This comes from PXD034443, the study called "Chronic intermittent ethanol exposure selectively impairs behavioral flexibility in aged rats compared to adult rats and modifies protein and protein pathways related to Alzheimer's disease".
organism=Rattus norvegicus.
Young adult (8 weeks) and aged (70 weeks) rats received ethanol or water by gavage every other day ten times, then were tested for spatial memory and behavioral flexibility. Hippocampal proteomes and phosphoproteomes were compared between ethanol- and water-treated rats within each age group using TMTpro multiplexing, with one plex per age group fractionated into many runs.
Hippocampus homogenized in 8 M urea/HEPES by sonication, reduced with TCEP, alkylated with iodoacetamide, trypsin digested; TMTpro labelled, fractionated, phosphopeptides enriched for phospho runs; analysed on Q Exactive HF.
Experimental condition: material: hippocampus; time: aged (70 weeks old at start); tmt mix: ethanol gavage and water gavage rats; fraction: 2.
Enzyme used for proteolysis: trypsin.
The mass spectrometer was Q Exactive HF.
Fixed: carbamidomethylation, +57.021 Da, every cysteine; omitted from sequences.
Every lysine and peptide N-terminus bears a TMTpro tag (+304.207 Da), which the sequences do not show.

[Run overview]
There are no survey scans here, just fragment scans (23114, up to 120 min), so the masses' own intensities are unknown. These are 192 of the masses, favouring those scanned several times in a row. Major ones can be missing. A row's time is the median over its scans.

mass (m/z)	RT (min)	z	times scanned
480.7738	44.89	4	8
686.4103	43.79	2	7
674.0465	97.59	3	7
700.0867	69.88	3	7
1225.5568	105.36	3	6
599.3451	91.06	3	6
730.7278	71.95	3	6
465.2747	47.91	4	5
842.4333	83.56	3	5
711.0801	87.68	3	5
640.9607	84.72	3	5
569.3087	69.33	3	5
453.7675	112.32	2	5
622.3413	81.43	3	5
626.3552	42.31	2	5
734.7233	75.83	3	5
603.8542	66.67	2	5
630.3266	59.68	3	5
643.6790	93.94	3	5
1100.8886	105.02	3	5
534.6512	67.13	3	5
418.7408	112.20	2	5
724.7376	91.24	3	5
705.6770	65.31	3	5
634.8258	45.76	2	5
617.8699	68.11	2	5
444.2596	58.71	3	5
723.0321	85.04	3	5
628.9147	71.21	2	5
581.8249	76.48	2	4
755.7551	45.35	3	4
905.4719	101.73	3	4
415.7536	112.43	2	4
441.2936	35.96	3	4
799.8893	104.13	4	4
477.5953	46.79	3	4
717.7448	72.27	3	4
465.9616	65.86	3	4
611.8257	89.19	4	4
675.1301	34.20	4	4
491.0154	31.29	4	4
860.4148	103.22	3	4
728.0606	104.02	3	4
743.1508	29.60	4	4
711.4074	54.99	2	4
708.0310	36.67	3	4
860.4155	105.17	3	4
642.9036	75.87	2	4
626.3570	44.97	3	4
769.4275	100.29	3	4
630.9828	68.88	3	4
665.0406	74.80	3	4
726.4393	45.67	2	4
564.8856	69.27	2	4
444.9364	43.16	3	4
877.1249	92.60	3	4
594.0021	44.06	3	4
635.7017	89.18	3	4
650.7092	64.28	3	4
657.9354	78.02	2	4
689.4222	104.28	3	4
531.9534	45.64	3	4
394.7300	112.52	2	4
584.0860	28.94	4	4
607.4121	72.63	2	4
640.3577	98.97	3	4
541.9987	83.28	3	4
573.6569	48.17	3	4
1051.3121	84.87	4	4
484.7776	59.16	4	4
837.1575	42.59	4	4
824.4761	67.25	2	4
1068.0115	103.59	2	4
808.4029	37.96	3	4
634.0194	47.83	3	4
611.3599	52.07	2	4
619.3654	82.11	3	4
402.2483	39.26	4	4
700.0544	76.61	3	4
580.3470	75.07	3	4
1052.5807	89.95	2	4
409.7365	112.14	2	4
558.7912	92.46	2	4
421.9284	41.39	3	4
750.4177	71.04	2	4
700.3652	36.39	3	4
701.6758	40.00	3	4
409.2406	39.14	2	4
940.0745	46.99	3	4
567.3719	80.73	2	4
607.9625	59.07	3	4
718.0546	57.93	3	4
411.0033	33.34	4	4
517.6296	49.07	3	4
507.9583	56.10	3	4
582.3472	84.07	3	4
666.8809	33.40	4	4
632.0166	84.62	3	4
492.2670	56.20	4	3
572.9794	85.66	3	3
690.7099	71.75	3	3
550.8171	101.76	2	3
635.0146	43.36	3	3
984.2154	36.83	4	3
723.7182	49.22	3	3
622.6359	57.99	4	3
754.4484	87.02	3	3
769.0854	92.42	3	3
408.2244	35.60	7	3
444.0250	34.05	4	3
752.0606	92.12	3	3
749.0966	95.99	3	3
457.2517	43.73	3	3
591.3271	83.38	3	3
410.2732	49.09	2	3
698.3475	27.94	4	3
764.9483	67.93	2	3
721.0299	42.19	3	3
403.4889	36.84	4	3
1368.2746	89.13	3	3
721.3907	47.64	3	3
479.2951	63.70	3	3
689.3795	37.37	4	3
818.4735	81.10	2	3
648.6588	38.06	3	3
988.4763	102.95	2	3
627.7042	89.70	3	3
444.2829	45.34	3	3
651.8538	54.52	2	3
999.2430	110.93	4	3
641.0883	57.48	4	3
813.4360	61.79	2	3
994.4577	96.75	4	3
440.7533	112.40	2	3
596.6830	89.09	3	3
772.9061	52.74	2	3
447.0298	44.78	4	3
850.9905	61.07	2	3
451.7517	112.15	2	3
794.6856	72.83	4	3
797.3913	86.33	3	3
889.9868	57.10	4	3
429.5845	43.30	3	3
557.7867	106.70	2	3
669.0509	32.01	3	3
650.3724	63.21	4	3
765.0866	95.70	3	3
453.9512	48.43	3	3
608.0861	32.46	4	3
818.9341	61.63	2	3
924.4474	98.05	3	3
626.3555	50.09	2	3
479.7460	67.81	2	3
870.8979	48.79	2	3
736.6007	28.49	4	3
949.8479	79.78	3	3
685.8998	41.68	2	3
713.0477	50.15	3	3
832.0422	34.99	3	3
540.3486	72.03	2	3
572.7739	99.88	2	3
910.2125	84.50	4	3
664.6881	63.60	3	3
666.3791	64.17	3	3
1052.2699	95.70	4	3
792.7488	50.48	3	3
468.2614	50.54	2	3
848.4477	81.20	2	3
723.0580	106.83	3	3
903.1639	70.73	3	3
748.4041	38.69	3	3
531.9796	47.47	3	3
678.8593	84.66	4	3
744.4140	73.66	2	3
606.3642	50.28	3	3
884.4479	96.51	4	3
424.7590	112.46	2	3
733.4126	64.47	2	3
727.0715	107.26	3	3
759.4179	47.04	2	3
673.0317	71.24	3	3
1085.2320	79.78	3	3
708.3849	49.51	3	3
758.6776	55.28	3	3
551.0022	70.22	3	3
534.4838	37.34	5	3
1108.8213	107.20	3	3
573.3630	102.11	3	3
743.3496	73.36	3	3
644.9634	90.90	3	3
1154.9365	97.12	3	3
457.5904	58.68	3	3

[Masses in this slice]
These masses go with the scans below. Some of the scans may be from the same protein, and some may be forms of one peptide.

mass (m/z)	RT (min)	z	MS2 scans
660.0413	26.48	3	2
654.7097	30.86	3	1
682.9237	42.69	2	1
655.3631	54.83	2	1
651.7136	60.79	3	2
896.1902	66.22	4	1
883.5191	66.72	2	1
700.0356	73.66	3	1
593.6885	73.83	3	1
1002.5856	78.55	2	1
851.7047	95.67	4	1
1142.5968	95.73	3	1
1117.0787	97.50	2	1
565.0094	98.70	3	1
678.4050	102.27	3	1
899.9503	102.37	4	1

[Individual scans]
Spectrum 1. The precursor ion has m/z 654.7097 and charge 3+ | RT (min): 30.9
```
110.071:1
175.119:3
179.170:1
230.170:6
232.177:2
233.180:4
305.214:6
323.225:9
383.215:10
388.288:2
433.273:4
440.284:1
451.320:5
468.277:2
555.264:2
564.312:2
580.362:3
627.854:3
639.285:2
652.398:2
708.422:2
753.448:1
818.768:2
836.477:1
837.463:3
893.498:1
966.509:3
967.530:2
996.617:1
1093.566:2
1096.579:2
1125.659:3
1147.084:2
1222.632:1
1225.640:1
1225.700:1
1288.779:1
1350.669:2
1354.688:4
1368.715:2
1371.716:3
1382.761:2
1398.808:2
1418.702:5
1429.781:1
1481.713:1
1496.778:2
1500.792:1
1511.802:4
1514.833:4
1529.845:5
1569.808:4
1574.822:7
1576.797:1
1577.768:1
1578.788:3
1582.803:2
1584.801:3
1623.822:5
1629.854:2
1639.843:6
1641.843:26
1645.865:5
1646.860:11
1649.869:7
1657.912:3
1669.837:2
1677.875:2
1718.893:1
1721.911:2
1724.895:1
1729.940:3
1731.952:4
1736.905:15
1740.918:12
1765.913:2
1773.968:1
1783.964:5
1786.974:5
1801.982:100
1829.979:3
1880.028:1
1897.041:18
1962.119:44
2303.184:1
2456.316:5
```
Assigned peaks:
| m/z | ion |
|---|---|
| 451.320 | y1 |
| 580.362 | y2 |
| 708.422 | y3 |
| 837.463 | y4 |
| 966.509 | y5 |
| 1398.808 | y6 |
| 1529.845 | y7 |
| 433.273 | b1 |
| 564.312 | b2 |
| 996.617 | b3 |
| 1125.659 | b4 |
| 627.854 | b5^2+ |
| 1382.761 | b6 |
| 1511.802 | b7 |
| 1962.119 | precursor |
| 305.214 | whole tag |
Peptide call: QMKEEQEK, 0.90
Protein: Kinesin-like protein KIF21A (Kif21a, D3ZCG2)

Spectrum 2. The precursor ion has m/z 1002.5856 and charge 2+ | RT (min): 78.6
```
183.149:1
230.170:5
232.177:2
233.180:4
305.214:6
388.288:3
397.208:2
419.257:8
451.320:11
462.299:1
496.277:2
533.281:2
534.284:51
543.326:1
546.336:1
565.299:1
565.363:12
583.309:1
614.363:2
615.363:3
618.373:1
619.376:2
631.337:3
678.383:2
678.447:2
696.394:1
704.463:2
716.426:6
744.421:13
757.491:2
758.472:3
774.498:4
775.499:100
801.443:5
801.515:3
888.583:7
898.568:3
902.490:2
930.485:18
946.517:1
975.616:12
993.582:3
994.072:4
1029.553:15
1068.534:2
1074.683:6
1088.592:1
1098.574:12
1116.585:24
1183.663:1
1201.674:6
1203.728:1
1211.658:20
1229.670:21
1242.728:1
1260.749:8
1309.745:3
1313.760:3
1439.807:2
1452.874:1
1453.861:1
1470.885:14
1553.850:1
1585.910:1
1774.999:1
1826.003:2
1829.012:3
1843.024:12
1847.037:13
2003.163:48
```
Assigned peaks:
| m/z | ion |
|---|---|
| 451.320 | y1 |
| 565.363 | y2 |
| 678.447 | y3 |
| 775.499 | y4 |
| 888.583 | y5 |
| 975.616 | y6 |
| 1074.683 | y7 |
| 1203.728 | y8 |
| 1260.749 | y9 |
| 1470.885 | y11 |
| 1585.910 | y12 |
| 419.257 | b1 |
| 534.284 | b2 |
| 631.337 | b3 |
| 744.421 | b4 |
| 801.443 | b5 |
| 930.485 | b6 |
| 1029.553 | b7 |
| 1116.585 | b8 |
| 1229.670 | b9 |
| 1439.807 | b11 |
| 1553.850 | b12 |
| 757.491 | y4-18 |
| 758.472 | y4-17 |
| 1242.728 | y9-18 |
| 1452.874 | y11-18 |
| 1453.861 | y11-17 |
| 1098.574 | b8-18 |
| 1211.658 | b9-18 |
| 716.426 | a4 |
| 902.490 | a6 |
| 1088.592 | a8 |
| 1201.674 | a9 |
| 993.582 | precursor-18^2+ |
| 994.072 | precursor-17^2+ |
| 397.208 | internal PIGE |
| 496.277 | internal PIGEV |
| 583.309 | internal PIGEVS |
| 305.214 | whole tag |
Peptide call: NDPIGEVSIPLNK, 0.99
Protein: Isoform 2 of Synaptotagmin-7 (Syt7, Q62747-2) (or a close relative)

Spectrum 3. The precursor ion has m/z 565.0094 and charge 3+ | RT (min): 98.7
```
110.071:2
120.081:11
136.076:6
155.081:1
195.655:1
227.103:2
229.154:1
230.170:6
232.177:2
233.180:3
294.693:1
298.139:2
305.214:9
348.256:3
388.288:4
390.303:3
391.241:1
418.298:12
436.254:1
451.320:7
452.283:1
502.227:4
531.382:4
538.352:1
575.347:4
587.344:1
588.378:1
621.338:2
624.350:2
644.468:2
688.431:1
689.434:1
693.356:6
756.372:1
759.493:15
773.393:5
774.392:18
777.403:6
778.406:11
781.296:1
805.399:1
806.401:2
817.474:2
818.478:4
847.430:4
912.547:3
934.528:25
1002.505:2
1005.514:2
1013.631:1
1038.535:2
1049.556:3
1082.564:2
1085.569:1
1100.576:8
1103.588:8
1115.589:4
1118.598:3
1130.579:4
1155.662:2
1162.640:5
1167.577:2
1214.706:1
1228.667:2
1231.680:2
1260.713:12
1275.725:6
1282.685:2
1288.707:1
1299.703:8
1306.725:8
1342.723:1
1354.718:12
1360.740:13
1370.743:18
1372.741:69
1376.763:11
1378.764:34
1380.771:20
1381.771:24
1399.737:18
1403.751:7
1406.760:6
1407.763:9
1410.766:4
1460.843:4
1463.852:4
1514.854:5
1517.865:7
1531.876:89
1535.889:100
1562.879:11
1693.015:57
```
Assigned peaks:
| m/z | ion |
|---|---|
| 451.320 | y1 |
| 538.352 | y2 |
| 912.547 | y5 |
| 1049.556 | y6 |
| 1162.640 | y7 |
| 1275.725 | y8 |
| 418.298 | b1 |
| 531.382 | b2 |
| 644.468 | b3 |
| 1155.662 | b7 |
| 390.303 | a1 |
| 1693.015 | precursor |
| 120.081 | immonium F |
| 305.214 | whole tag |
Peptide call: LILDFLNSK, carrying a sodium ion in place of a proton (+21.982 Da) at an undetermined site, 0.40
Protein: WD repeat domain 47 (Wdr47, G3V9M3), if the peptide is right

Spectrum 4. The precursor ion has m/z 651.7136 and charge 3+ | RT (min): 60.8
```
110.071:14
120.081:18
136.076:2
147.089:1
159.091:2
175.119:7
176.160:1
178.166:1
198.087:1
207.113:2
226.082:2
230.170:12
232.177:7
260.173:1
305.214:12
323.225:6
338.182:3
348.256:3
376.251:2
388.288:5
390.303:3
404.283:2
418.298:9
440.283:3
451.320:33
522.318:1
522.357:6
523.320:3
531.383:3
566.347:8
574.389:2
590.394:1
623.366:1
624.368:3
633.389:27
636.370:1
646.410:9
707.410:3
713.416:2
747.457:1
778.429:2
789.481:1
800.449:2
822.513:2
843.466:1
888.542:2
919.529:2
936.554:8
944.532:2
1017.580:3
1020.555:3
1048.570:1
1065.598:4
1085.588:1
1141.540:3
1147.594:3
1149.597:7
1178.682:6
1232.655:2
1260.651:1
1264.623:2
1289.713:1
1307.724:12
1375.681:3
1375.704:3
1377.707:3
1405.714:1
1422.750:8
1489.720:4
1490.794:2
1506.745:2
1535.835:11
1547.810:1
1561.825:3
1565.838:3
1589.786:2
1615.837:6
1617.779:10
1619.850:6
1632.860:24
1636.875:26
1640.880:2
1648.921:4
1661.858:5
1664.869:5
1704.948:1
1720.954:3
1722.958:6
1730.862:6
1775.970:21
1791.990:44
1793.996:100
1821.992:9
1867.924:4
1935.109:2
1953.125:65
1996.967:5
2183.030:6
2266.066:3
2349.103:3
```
Assigned peaks:
| m/z | ion |
|---|---|
| 175.119 | y1 |
| 822.513 | y4 |
| 936.554 | y5 |
| 1065.598 | y6 |
| 1178.682 | y7 |
| 1307.724 | y8 |
| 1422.750 | y9 |
| 1535.835 | y10 |
| 418.298 | b1 |
| 531.383 | b2 |
| 646.410 | b3 |
| 888.542 | b5 |
| 1017.580 | b6 |
| 590.394 | y2-17 |
| 919.529 | y5-17 |
| 1048.570 | y6-17 |
| 1289.713 | y8-18 |
| 1405.714 | y9-17 |
| 390.303 | a1 |
| 1953.125 | precursor |
| 305.214 | whole tag |
Peptide call: LIDELENSQKR, 0.90
Protein: Kinesin-like protein KIF21A (Kif21a, D3ZCG2)

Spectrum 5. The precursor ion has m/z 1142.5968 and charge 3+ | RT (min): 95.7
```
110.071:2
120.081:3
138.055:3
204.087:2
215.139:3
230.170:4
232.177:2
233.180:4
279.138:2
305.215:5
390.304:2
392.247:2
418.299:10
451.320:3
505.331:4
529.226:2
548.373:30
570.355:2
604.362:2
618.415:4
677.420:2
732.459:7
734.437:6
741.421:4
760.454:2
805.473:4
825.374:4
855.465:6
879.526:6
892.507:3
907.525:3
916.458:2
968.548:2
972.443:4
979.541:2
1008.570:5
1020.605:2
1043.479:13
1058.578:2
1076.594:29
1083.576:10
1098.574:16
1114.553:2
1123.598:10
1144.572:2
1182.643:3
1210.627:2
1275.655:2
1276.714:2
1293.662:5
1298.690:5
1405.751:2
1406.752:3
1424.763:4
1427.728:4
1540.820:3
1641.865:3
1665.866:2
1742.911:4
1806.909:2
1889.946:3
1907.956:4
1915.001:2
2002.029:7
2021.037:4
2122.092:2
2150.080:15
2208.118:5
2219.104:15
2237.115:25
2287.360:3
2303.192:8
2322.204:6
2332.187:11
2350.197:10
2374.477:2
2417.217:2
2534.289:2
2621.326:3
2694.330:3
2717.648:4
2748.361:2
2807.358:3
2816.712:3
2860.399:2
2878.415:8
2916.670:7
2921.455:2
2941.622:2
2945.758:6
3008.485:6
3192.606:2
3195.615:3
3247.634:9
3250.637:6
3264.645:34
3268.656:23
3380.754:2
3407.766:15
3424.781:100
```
Assigned peaks:
| m/z | ion |
|---|---|
| 451.320 | y1 |
| 548.373 | y2 |
| 677.420 | y3 |
| 734.437 | y4 |
| 805.473 | y5 |
| 892.507 | y6 |
| 979.541 | y7 |
| 1076.594 | y8 |
| 1276.714 | y10 |
| 1427.728 | y11 |
| 1540.820 | y12 |
| 1641.865 | y13 |
| 1742.911 | y14 |
| 1915.001 | y16 |
| 2002.029 | y17 |
| 2303.192 | y20 |
| 2694.330 | y23 |
| 2921.455 | y25 |
| 3008.485 | y26 |
| 418.299 | b1 |
| 505.331 | b2 |
| 618.415 | b3 |
| 732.459 | b4 |
| 879.526 | b5 |
| 1008.570 | b6 |
| 1123.598 | b7 |
| 1210.627 | b8 |
| 1424.763 | b10 |
| 2150.080 | b17 |
| 2237.115 | b18 |
| 2350.197 | b19 |
| 2534.289 | b21 |
| 2621.326 | b22 |
| 2878.415 | b25 |
| 1058.578 | y8-18 |
| 1293.662 | b9-18 |
| 1406.752 | b10-18 |
| 1665.866 | b13-18 |
| 2219.104 | b18-18 |
| 2332.187 | b19-18 |
| 2860.399 | b25-18 |
| 390.304 | a1 |
| 2122.092 | a17 |
| 2322.204 | a19 |
| 215.139 | internal TL |
| 529.226 | internal PSSAGE |
| 120.081 | immonium F |
| 305.215 | whole tag |
Peptide call: LSLNFEDSTLSTATTLESIPSSAGEPK + a sodium ion in place of a proton (+21.982 Da) (site open), 0.90
Protein: a variant or close relative of Isoform 2 of Synaptotagmin-7 (Syt7, Q62747-2)

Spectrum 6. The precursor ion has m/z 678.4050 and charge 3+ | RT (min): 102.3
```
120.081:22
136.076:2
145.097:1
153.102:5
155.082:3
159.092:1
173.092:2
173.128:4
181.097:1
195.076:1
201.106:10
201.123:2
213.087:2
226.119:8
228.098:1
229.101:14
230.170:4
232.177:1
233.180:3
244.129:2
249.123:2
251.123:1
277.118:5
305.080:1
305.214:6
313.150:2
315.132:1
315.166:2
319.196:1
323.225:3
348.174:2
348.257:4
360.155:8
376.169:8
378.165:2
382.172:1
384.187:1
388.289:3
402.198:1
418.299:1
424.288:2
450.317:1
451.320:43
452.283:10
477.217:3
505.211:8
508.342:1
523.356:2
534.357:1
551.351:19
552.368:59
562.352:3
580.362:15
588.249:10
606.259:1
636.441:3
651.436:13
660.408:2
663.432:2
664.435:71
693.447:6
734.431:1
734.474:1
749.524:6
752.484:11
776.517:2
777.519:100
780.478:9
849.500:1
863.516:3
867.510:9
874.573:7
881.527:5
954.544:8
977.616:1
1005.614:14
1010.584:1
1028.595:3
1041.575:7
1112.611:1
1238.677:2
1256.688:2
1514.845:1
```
Assigned peaks:
| m/z | ion |
|---|---|
| 451.320 | y1 |
| 552.368 | y2 |
| 651.436 | y3 |
| 752.484 | y4 |
| 881.527 | y5 |
| 1028.595 | y6 |
| 1256.688 | y8 |
| 452.283 | b1 |
| 551.351 | b2 |
| 664.435 | b3 |
| 777.519 | b4 |
| 874.573 | b5 |
| 1005.614 | b6 |
| 534.357 | y2-18 |
| 734.474 | y4-18 |
| 863.516 | y5-18 |
| 1010.584 | y6-18 |
| 1238.677 | y8-18 |
| 424.288 | a1 |
| 523.356 | a2 |
| 636.441 | a3 |
| 749.524 | a4 |
| 977.616 | a6 |
| 173.128 | internal TV-28 |
| 201.106 | internal PM-28 |
| 201.123 | internal TV |
| 229.101 | internal PM |
| 249.123 | internal FE-28 |
| 277.118 | internal FE |
| 360.155 | internal FET-18 |
| 376.169 | internal PMF |
| 378.165 | internal FET |
| 505.211 | internal PMFE |
| 606.259 | internal PMFET |
| 120.081 | immonium F |
| 305.214 | whole tag |
Peptide call: FVLIPMFETVTK, 0.99
Protein: High affinity cGMP-specific 3',5'-cyclic phosphodiesterase 9A (Pde9a, Q8QZV1)

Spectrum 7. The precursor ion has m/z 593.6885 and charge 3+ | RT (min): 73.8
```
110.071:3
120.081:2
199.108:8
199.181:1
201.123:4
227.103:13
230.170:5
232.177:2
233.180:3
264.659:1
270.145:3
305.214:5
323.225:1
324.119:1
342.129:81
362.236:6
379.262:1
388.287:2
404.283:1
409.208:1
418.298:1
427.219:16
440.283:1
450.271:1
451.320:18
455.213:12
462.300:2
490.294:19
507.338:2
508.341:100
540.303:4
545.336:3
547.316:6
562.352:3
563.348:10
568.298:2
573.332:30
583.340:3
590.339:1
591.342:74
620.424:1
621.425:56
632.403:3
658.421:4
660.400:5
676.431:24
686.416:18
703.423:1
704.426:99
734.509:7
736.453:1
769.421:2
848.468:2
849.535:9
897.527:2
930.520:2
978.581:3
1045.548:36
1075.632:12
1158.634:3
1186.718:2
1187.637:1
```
Assigned peaks:
| m/z | ion |
|---|---|
| 451.320 | y1 |
| 508.341 | y2 |
| 621.425 | y3 |
| 734.509 | y4 |
| 849.535 | y5 |
| 978.581 | y6 |
| 1075.632 | y7 |
| 362.236 | b1 |
| 490.294 | b2 |
| 591.342 | b3 |
| 704.426 | b4 |
| 930.520 | b6 |
| 1045.548 | b7 |
| 1158.634 | b8 |
| 573.332 | b3-18 |
| 686.416 | b4-18 |
| 462.300 | a2 |
| 563.348 | a3 |
| 676.431 | a4 |
| 199.108 | internal PE-28 |
| 227.103 | internal PE |
| 324.119 | internal PED-18 |
| 342.129 | internal PED |
| 455.213 | internal IPED |
| 568.298 | internal PEDIL |
| 305.214 | whole tag |
Peptide call: GQTIPEDILGK, 0.99
Protein: mitogen-activated protein kinase kinase (Map2k6, A0ABK0M3C5)

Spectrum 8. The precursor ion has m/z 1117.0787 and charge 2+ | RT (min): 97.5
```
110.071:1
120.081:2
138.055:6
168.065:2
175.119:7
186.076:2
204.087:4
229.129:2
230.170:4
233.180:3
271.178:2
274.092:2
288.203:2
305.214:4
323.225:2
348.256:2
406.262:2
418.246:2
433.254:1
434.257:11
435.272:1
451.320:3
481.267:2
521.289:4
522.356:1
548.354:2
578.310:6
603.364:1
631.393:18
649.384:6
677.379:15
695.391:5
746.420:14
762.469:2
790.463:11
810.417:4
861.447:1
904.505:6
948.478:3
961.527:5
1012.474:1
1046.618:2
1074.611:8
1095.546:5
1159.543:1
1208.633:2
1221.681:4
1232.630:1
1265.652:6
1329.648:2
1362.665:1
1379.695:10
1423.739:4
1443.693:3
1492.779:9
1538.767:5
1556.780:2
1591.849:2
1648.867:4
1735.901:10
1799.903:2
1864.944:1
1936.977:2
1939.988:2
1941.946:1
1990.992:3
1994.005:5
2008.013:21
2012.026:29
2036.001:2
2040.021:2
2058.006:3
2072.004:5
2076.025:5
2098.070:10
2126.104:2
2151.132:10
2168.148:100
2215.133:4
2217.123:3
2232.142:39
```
Assigned peaks:
| m/z | ion |
|---|---|
| 175.119 | y1 |
| 288.203 | y2 |
| 435.272 | y3 |
| 548.354 | y4 |
| 695.391 | y5 |
| 810.417 | y6 |
| 1012.474 | y8 |
| 1159.543 | y9 |
| 1329.648 | y11 |
| 1443.693 | y12 |
| 1556.780 | y13 |
| 1799.903 | y16 |
| 434.257 | b1 |
| 521.289 | b2 |
| 578.310 | b3 |
| 677.379 | b4 |
| 790.463 | b5 |
| 904.505 | b6 |
| 961.527 | b7 |
| 1074.611 | b8 |
| 1221.681 | b9 |
| 1423.739 | b11 |
| 1538.767 | b12 |
| 271.178 | y2-17 |
| 418.246 | y3-17 |
| 631.393 | y5-64 |
| 746.420 | y6-64 |
| 861.447 | y7-64 |
| 948.478 | y8-64 |
| 1095.546 | y9-64 |
| 1208.633 | y10-64 |
| 1265.652 | y11-64 |
| 1379.695 | y12-64 |
| 1492.779 | y13-64 |
| 1591.849 | y14-64 |
| 1648.867 | y15-64 |
| 1735.901 | y16-64 |
| 406.262 | a1 |
| 649.384 | a4 |
| 762.469 | a5 |
| 1046.618 | a8 |
| 120.081 | immonium F |
| 305.214 | whole tag |
Peptide call: ESGVINGLFSDDM[+15.9949]LFLR, 0.99
Protein: WD repeat domain 47 (Wdr47, G3V9M3)

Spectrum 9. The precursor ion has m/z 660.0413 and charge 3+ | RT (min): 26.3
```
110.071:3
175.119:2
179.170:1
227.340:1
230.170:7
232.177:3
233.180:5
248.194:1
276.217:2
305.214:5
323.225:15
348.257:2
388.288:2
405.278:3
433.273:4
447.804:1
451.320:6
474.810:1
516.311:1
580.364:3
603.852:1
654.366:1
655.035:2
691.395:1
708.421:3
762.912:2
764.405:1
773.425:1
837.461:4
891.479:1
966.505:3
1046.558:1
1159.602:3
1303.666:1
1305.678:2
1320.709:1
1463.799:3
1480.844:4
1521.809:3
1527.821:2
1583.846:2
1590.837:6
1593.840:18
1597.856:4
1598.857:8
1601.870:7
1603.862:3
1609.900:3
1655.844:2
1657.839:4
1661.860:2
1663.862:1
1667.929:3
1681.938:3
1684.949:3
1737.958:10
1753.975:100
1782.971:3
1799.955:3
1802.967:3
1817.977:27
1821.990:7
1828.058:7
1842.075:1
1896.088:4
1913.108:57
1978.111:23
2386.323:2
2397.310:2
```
Compared with scan 1, this peptide measures about 15.99 Da heavier. Shared peaks include that scan's b1, y1, y2, y3, y4 and y5.
Assigned peaks:
| m/z | ion |
|---|---|
| 451.320 | y1 |
| 580.364 | y2 |
| 708.421 | y3 |
| 837.461 | y4 |
| 966.505 | y5 |
| 773.425 | y7^2+ |
| 433.273 | b1 |
| 764.405 | b7^2+ |
| 691.395 | y3-17 |
| 516.311 | b2-64 |
| 1463.799 | b7-64 |
| 405.278 | a1 |
| 654.366 | precursor-17^3+ |
| 1978.111 | precursor |
| 305.214 | whole tag |
Peptide call: QM[+15.9949]KEEQEK, 0.90
Protein: Kinesin-like protein KIF21A (Kif21a, D3ZCG2)

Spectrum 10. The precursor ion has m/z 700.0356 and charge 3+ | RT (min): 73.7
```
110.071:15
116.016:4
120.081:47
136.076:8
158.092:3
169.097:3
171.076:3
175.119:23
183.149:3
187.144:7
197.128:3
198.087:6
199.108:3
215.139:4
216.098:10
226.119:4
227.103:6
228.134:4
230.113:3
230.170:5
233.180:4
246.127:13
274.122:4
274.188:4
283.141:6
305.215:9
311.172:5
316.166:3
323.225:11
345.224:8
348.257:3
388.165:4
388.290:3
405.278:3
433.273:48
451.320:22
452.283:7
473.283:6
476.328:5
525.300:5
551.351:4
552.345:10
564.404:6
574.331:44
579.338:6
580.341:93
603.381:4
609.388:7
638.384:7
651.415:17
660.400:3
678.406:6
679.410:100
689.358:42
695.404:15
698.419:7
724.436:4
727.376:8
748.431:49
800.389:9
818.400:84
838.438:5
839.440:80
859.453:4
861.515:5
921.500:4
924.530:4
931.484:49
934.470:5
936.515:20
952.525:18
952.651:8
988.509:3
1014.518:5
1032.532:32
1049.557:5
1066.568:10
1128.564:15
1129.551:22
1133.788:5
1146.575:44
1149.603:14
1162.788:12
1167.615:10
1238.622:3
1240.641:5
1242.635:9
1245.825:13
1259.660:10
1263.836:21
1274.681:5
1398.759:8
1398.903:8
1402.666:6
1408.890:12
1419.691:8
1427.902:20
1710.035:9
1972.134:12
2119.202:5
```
Assigned peaks:
| m/z | ion |
|---|---|
| 175.119 | y1 |
| 274.188 | y2 |
| 345.224 | y3 |
| 473.283 | y4 |
| 574.331 | y5 |
| 689.358 | y6 |
| 818.400 | y7 |
| 931.484 | y8 |
| 1032.532 | y9 |
| 1146.575 | y10 |
| 1259.660 | y11 |
| 1419.691 | y12 |
| 433.273 | b1 |
| 580.341 | b2 |
| 679.410 | b3 |
| 839.440 | b4 |
| 952.525 | b5 |
| 1066.568 | b6 |
| 1167.615 | b7 |
| 158.092 | y1-17 |
| 800.389 | y7-18 |
| 1014.518 | y9-18 |
| 1128.564 | y10-18 |
| 1129.551 | y10-17 |
| 1242.635 | y11-17 |
| 1402.666 | y12-17 |
| 1149.603 | b7-18 |
| 405.278 | a1 |
| 552.345 | a2 |
| 651.415 | a3 |
| 924.530 | a5 |
| 187.144 | internal TL-28 |
| 197.128 | internal TL-18 |
| 198.087 | internal NT-18 |
| 215.139 | internal TL |
| 216.098 | internal NT |
| 228.134 | internal IN |
| 230.113 | internal TQ |
| 246.127 | internal CI-28 |
| 274.122 | internal CI |
| 388.165 | internal CIN |
| 120.081 | immonium F |
| 305.215 | whole tag |
Peptide call: QFVCINTLEDTQAVR, 0.99
Protein: WD repeat domain 47 (Wdr47, G3V9M3)

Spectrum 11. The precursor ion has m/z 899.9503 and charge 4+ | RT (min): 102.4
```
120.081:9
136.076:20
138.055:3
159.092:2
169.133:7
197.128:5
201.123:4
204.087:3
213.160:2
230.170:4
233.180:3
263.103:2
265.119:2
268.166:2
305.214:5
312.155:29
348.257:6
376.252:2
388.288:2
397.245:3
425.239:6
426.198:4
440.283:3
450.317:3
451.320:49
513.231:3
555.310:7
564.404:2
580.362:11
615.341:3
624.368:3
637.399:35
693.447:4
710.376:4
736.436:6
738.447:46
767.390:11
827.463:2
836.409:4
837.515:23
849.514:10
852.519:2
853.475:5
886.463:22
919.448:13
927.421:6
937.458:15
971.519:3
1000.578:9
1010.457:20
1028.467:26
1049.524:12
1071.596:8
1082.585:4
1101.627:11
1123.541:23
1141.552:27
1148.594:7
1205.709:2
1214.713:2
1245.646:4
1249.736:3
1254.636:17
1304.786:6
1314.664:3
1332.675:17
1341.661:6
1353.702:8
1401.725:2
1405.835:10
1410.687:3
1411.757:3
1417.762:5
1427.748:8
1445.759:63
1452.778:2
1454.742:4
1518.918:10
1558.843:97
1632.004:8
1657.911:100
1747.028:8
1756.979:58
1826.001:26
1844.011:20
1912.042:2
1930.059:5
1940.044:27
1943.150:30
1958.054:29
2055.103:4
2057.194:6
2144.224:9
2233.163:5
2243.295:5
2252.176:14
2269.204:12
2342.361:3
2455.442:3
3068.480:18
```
Assigned peaks:
| m/z | ion |
|---|---|
| 451.320 | y1 |
| 580.362 | y2 |
| 693.447 | y3 |
| 853.475 | y4 |
| 1082.585 | y6 |
| 1245.646 | y7 |
| 376.252 | b1 |
| 624.368 | b3 |
| 886.463 | b5 |
| 1049.524 | b6 |
| 1148.594 | b7 |
| 1410.687 | b9 |
| 348.257 | a1 |
| 120.081 | immonium F |
| 136.076 | immonium Y |
| 305.214 | whole tag |
Peptide call: AFTFDYVFDIDSQQEQIYTQCIEK, 0.90
Protein: Kinesin-like protein KIF21A (Kif21a, D3ZCG2)

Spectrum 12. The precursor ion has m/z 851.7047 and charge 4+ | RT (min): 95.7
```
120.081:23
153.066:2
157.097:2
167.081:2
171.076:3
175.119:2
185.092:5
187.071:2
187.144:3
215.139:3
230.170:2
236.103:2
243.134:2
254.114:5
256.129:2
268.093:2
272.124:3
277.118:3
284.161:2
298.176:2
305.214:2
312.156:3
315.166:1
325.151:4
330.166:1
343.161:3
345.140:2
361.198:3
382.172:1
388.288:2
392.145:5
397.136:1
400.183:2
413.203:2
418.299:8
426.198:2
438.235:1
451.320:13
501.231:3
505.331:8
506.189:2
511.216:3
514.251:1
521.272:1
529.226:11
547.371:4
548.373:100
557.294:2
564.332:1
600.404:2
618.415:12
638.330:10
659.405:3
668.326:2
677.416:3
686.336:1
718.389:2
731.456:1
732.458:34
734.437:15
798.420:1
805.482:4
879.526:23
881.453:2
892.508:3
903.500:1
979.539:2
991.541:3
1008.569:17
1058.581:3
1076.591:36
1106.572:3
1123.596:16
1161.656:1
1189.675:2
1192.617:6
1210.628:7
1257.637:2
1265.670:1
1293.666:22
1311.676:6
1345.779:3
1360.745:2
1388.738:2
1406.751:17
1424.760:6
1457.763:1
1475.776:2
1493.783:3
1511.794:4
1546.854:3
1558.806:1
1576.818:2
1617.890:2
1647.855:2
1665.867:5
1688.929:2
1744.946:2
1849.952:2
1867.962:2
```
Relative to scan 5, the neutral mass is about 21.98 Da lighter. Recurring here: that scan's y1, y2, y3, y4, y5, y6, y7 and y8.
Assigned peaks:
| m/z | ion |
|---|---|
| 451.320 | y1 |
| 548.373 | y2 |
| 677.416 | y3 |
| 734.437 | y4 |
| 805.482 | y5 |
| 892.508 | y6 |
| 979.539 | y7 |
| 1076.591 | y8 |
| 1189.675 | y9 |
| 418.299 | b1 |
| 505.331 | b2 |
| 618.415 | b3 |
| 732.458 | b4 |
| 879.526 | b5 |
| 1008.569 | b6 |
| 1123.596 | b7 |
| 1210.628 | b8 |
| 1311.676 | b9 |
| 1424.760 | b10 |
| 1511.794 | b11 |
| 659.405 | y3-18 |
| 1058.581 | y8-18 |
| 600.404 | b3-18 |
| 991.541 | b6-17 |
| 1106.572 | b7-17 |
| 1192.617 | b8-18 |
| 1293.666 | b9-18 |
| 1406.751 | b10-18 |
| 1665.867 | b13-18 |
| 1867.962 | b15-18 |
| 157.097 | internal PS-28 |
| 167.081 | internal PS-18 |
| 185.092 | internal PS |
| 187.071 | internal GE |
| 187.144 | internal TL-28 |
| 215.139 | internal TL |
| 243.134 | internal LE |
| 254.114 | internal PSS-18 |
| 272.124 | internal PSS |
| 277.118 | internal FE |
| 298.176 | internal SIP |
| 312.156 | internal LES-18 |
| 315.166 | internal SLN |
| 330.166 | internal LES |
| 343.161 | internal PSSA |
| 345.140 | internal SAGE |
| 392.145 | internal FED |
| 400.183 | internal PSSAG |
| 506.189 | internal NFED |
| 529.226 | internal PSSAGE |
| 120.081 | immonium F |
| 305.214 | whole tag |
Peptide call: LSLNFEDSTLSTATTLESIPSSAGEPK, 0.99
Protein: a variant or close relative of Isoform 2 of Synaptotagmin-7 (Syt7, Q62747-2)

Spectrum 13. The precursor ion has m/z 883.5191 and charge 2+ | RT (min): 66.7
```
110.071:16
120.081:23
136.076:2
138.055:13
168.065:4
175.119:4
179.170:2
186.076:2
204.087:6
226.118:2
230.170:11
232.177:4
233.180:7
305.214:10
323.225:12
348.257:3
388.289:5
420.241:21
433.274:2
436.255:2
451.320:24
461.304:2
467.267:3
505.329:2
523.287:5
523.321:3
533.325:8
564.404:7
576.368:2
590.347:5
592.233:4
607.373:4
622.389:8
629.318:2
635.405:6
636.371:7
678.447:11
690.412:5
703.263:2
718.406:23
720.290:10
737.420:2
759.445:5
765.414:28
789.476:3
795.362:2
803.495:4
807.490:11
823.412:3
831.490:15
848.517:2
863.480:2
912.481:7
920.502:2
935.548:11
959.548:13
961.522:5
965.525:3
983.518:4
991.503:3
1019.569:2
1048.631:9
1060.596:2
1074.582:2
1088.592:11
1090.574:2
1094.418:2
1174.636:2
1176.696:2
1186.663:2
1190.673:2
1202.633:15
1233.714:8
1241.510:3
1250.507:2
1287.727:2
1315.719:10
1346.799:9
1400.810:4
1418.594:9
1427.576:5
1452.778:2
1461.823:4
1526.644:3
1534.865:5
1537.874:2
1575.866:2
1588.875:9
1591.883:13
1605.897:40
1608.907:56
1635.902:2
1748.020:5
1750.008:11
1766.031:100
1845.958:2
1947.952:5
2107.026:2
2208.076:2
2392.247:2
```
Assigned peaks:
| m/z | ion |
|---|---|
| 451.320 | y1 |
| 564.404 | y2 |
| 678.447 | y3 |
| 807.490 | y4 |
| 935.548 | y5 |
| 1048.631 | y6 |
| 1176.696 | y7 |
| 1233.714 | y8 |
| 1346.799 | y9 |
| 420.241 | b1 |
| 533.325 | b2 |
| 590.347 | b3 |
| 718.406 | b4 |
| 831.490 | b5 |
| 959.548 | b6 |
| 1088.592 | b7 |
| 1202.633 | b8 |
| 1315.719 | b9 |
| 789.476 | y4-18 |
| 505.329 | a2 |
| 690.412 | a4 |
| 803.495 | a5 |
| 1060.596 | a7 |
| 1174.636 | a8 |
| 1287.727 | a9 |
| 1766.031 | precursor |
| 305.214 | whole tag |
Peptide call: DLGQLQENLK, 0.99
Protein: Cell division cycle and apoptosis regulator protein 1 (Ccar1, D4A2P1)

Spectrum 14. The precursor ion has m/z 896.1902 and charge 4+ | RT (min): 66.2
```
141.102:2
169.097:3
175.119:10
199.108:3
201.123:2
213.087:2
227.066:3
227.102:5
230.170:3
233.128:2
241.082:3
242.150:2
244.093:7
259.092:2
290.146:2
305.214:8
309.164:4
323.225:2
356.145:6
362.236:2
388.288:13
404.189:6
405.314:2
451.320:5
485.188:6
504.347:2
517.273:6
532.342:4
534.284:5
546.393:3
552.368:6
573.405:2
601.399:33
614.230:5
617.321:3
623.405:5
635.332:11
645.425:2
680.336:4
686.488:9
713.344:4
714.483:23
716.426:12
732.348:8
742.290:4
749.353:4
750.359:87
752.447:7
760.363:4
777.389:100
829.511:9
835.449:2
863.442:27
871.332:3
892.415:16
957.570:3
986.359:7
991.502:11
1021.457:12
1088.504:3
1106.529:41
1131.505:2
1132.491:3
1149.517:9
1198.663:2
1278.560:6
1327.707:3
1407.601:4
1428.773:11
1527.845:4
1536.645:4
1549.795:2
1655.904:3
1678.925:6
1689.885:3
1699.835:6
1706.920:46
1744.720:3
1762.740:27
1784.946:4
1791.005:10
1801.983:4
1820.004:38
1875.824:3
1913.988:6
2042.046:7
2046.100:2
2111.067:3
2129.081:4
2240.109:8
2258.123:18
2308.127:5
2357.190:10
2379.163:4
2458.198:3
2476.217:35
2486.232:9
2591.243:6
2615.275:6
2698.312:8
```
Assigned peaks:
| m/z | ion |
|---|---|
| 175.119 | y1 |
| 290.146 | y2 |
| 404.189 | y3 |
| 517.273 | y4 |
| 680.336 | y5 |
| 777.389 | y6 |
| 892.415 | y7 |
| 1021.457 | y8 |
| 1149.517 | y9 |
| 1278.560 | y10 |
| 1407.601 | y11 |
| 1536.645 | y12 |
| 1762.740 | y14 |
| 1875.824 | y15 |
| 2308.127 | y16 |
| 2379.163 | y17 |
| 2476.217 | y18 |
| 2591.243 | y19 |
| 362.236 | b1 |
| 534.284 | b3 |
| 635.332 | b4 |
| 750.359 | b5 |
| 863.442 | b6 |
| 991.502 | b7 |
| 1106.529 | b8 |
| 1706.920 | b11 |
| 1820.004 | b12 |
| 2046.100 | b14 |
| 760.363 | y6-17 |
| 1131.505 | y9-18 |
| 1132.491 | y9-17 |
| 1744.720 | y14-18 |
| 2458.198 | y18-18 |
| 617.321 | b4-18 |
| 732.348 | b5-18 |
| 1689.885 | b11-17 |
| 1801.983 | b12-18 |
| 835.449 | a6 |
| 1678.925 | a11 |
| 141.102 | internal PA-28 |
| 169.097 | internal PA |
| 199.108 | internal PE-28 |
| 213.087 | internal DP |
| 227.102 | internal PE |
| 241.082 | internal EE-18 |
| 242.150 | internal LQ |
| 244.093 | internal QD |
| 259.092 | internal EE |
| 356.145 | internal PEE |
| 485.188 | internal PEEE |
| 504.347 | internal AK |
| 546.393 | internal KI |
| 601.399 | internal PAK |
| 614.230 | internal PEEEE |
| 714.483 | internal PAKI |
| 716.426 | internal DPAK |
| 742.290 | internal PEEEEQ |
| 305.214 | whole tag |
Peptide call: GDGTDLQDPAKIPEEEEQEDPYLNDR, 0.99
Protein: Fibulin-1 (Fbln1, D3ZQ25)

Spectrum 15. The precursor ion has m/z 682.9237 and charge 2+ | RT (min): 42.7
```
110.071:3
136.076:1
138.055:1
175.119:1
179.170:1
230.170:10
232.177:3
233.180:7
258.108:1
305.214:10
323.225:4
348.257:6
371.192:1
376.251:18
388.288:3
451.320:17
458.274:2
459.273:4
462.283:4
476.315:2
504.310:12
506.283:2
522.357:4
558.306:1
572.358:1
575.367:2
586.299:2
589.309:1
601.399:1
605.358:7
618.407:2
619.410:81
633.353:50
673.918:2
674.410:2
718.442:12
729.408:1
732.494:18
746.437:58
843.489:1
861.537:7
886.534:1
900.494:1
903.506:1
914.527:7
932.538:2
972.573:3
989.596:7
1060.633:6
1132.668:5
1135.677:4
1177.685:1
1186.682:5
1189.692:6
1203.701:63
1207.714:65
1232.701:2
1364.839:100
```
Assigned peaks:
| m/z | ion |
|---|---|
| 451.320 | y1 |
| 522.357 | y2 |
| 619.410 | y3 |
| 732.494 | y4 |
| 861.537 | y5 |
| 989.596 | y6 |
| 376.251 | b1 |
| 504.310 | b2 |
| 633.353 | b3 |
| 746.437 | b4 |
| 843.489 | b5 |
| 914.527 | b6 |
| 601.399 | y3-18 |
| 972.573 | y6-17 |
| 729.408 | b4-17 |
| 348.257 | a1 |
| 476.315 | a2 |
| 605.358 | a3 |
| 718.442 | a4 |
| 886.534 | a6 |
| 673.918 | precursor-18^2+ |
| 674.410 | precursor-17^2+ |
| 1364.839 | precursor |
| 258.108 | internal QE |
| 371.192 | internal QEL |
| 305.214 | whole tag |
Peptide call: AQELPAK, 0.99
Protein: Isoform 2 of Synaptotagmin-7 (Syt7, Q62747-2) (or a close relative)

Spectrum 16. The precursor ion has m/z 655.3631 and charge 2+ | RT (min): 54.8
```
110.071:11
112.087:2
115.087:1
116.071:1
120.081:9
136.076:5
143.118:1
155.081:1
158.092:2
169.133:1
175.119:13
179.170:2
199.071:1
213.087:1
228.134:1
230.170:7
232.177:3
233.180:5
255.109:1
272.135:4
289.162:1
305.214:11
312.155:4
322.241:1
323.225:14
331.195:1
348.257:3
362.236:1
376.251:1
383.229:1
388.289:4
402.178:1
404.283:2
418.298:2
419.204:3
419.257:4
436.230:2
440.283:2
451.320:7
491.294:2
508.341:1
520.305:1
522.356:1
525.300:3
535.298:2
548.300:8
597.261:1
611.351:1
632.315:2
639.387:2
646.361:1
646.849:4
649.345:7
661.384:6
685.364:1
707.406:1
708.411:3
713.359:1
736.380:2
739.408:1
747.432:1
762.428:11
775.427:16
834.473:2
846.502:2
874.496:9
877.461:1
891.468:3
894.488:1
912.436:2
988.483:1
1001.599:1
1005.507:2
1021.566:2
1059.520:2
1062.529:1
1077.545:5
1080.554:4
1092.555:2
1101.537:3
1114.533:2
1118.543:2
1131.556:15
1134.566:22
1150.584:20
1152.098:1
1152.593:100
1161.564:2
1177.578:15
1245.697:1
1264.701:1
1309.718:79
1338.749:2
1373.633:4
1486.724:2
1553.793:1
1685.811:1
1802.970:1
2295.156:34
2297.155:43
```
Assigned peaks:
| m/z | ion |
|---|---|
| 175.119 | y1 |
| 289.162 | y2 |
| 436.230 | y3 |
| 535.298 | y4 |
| 649.345 | y5 |
| 762.428 | y6 |
| 891.468 | y7 |
| 419.257 | b1 |
| 548.300 | b2 |
| 661.384 | b3 |
| 775.427 | b4 |
| 874.496 | b5 |
| 1021.566 | b6 |
| 158.092 | y1-17 |
| 272.135 | y2-17 |
| 419.204 | y3-17 |
| 632.315 | y5-17 |
| 520.305 | a2 |
| 747.432 | a4 |
| 846.502 | a5 |
| 646.361 | precursor-18^2+ |
| 646.849 | precursor-17^2+ |
| 1309.718 | precursor |
| 112.087 | immonium R-17 |
| 120.081 | immonium F |
| 305.214 | whole tag |
Peptide call: NELNVFNR, 0.99
Protein: Kinesin-like protein KIF21A (Kif21a, D3ZCG2)

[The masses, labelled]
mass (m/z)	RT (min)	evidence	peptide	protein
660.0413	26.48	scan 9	QM[+15.9949]KEEQEK	Kif21a
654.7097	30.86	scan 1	QMKEEQEK	Kif21a
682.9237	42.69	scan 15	AQELPAK	Syt7 (or a close relative)
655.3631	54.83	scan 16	NELNVFNR	Kif21a
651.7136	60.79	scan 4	LIDELENSQKR	Kif21a
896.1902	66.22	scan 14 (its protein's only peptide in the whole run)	GDGTDLQDPAKIPEEEEQEDPYLNDR	Fbln1 (rests on one peptide)
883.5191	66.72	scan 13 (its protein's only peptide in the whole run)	DLGQLQENLK	Ccar1 (rests on one peptide)
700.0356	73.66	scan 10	QFVCINTLEDTQAVR	Wdr47
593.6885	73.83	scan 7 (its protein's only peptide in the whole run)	GQTIPEDILGK	Map2k6 (rests on one peptide)
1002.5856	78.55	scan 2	NDPIGEVSIPLNK	Syt7 (or a close relative)
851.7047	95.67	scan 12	LSLNFEDSTLSTATTLESIPSSAGEPK	a variant or close relative of Syt7
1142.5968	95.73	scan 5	LSLNFEDSTLSTATTLESIPSSAGEPK with a sodium ion in place of a proton (+21.982 Da) (unlocalised)	a variant or close relative of Syt7
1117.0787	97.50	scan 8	ESGVINGLFSDDM[+15.9949]LFLR	Wdr47
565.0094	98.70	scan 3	LILDFLNSK and a sodium ion in place of a proton (+21.982 Da), position not fixed by the fragments (only a guess)	Wdr47, if the peptide is right
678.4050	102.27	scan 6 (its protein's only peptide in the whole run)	FVLIPMFETVTK	Pde9a (rests on one peptide)
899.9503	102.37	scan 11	AFTFDYVFDIDSQQEQIYTQCIEK	Kif21a

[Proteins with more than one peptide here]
- Scans 1, 4, 9, 11 and 16: 4 peptides of Kinesin-like protein KIF21A (Kif21a, D3ZCG2). These scans cover residues 48-71, 662-672, 778-785 and 1284-1291 of its 1672 residues.
- Scans 2, 5, 12 and 15: 3 peptides of Isoform 2 of Synaptotagmin-7 (Syt7, Q62747-2) or of its close relatives.
- Scans 8 and 10: 2 peptides of WD repeat domain 47 (Wdr47, G3V9M3). These scans cover residues 37-53 and 605-619 of its 928 residues. Scan 3 may belong here too.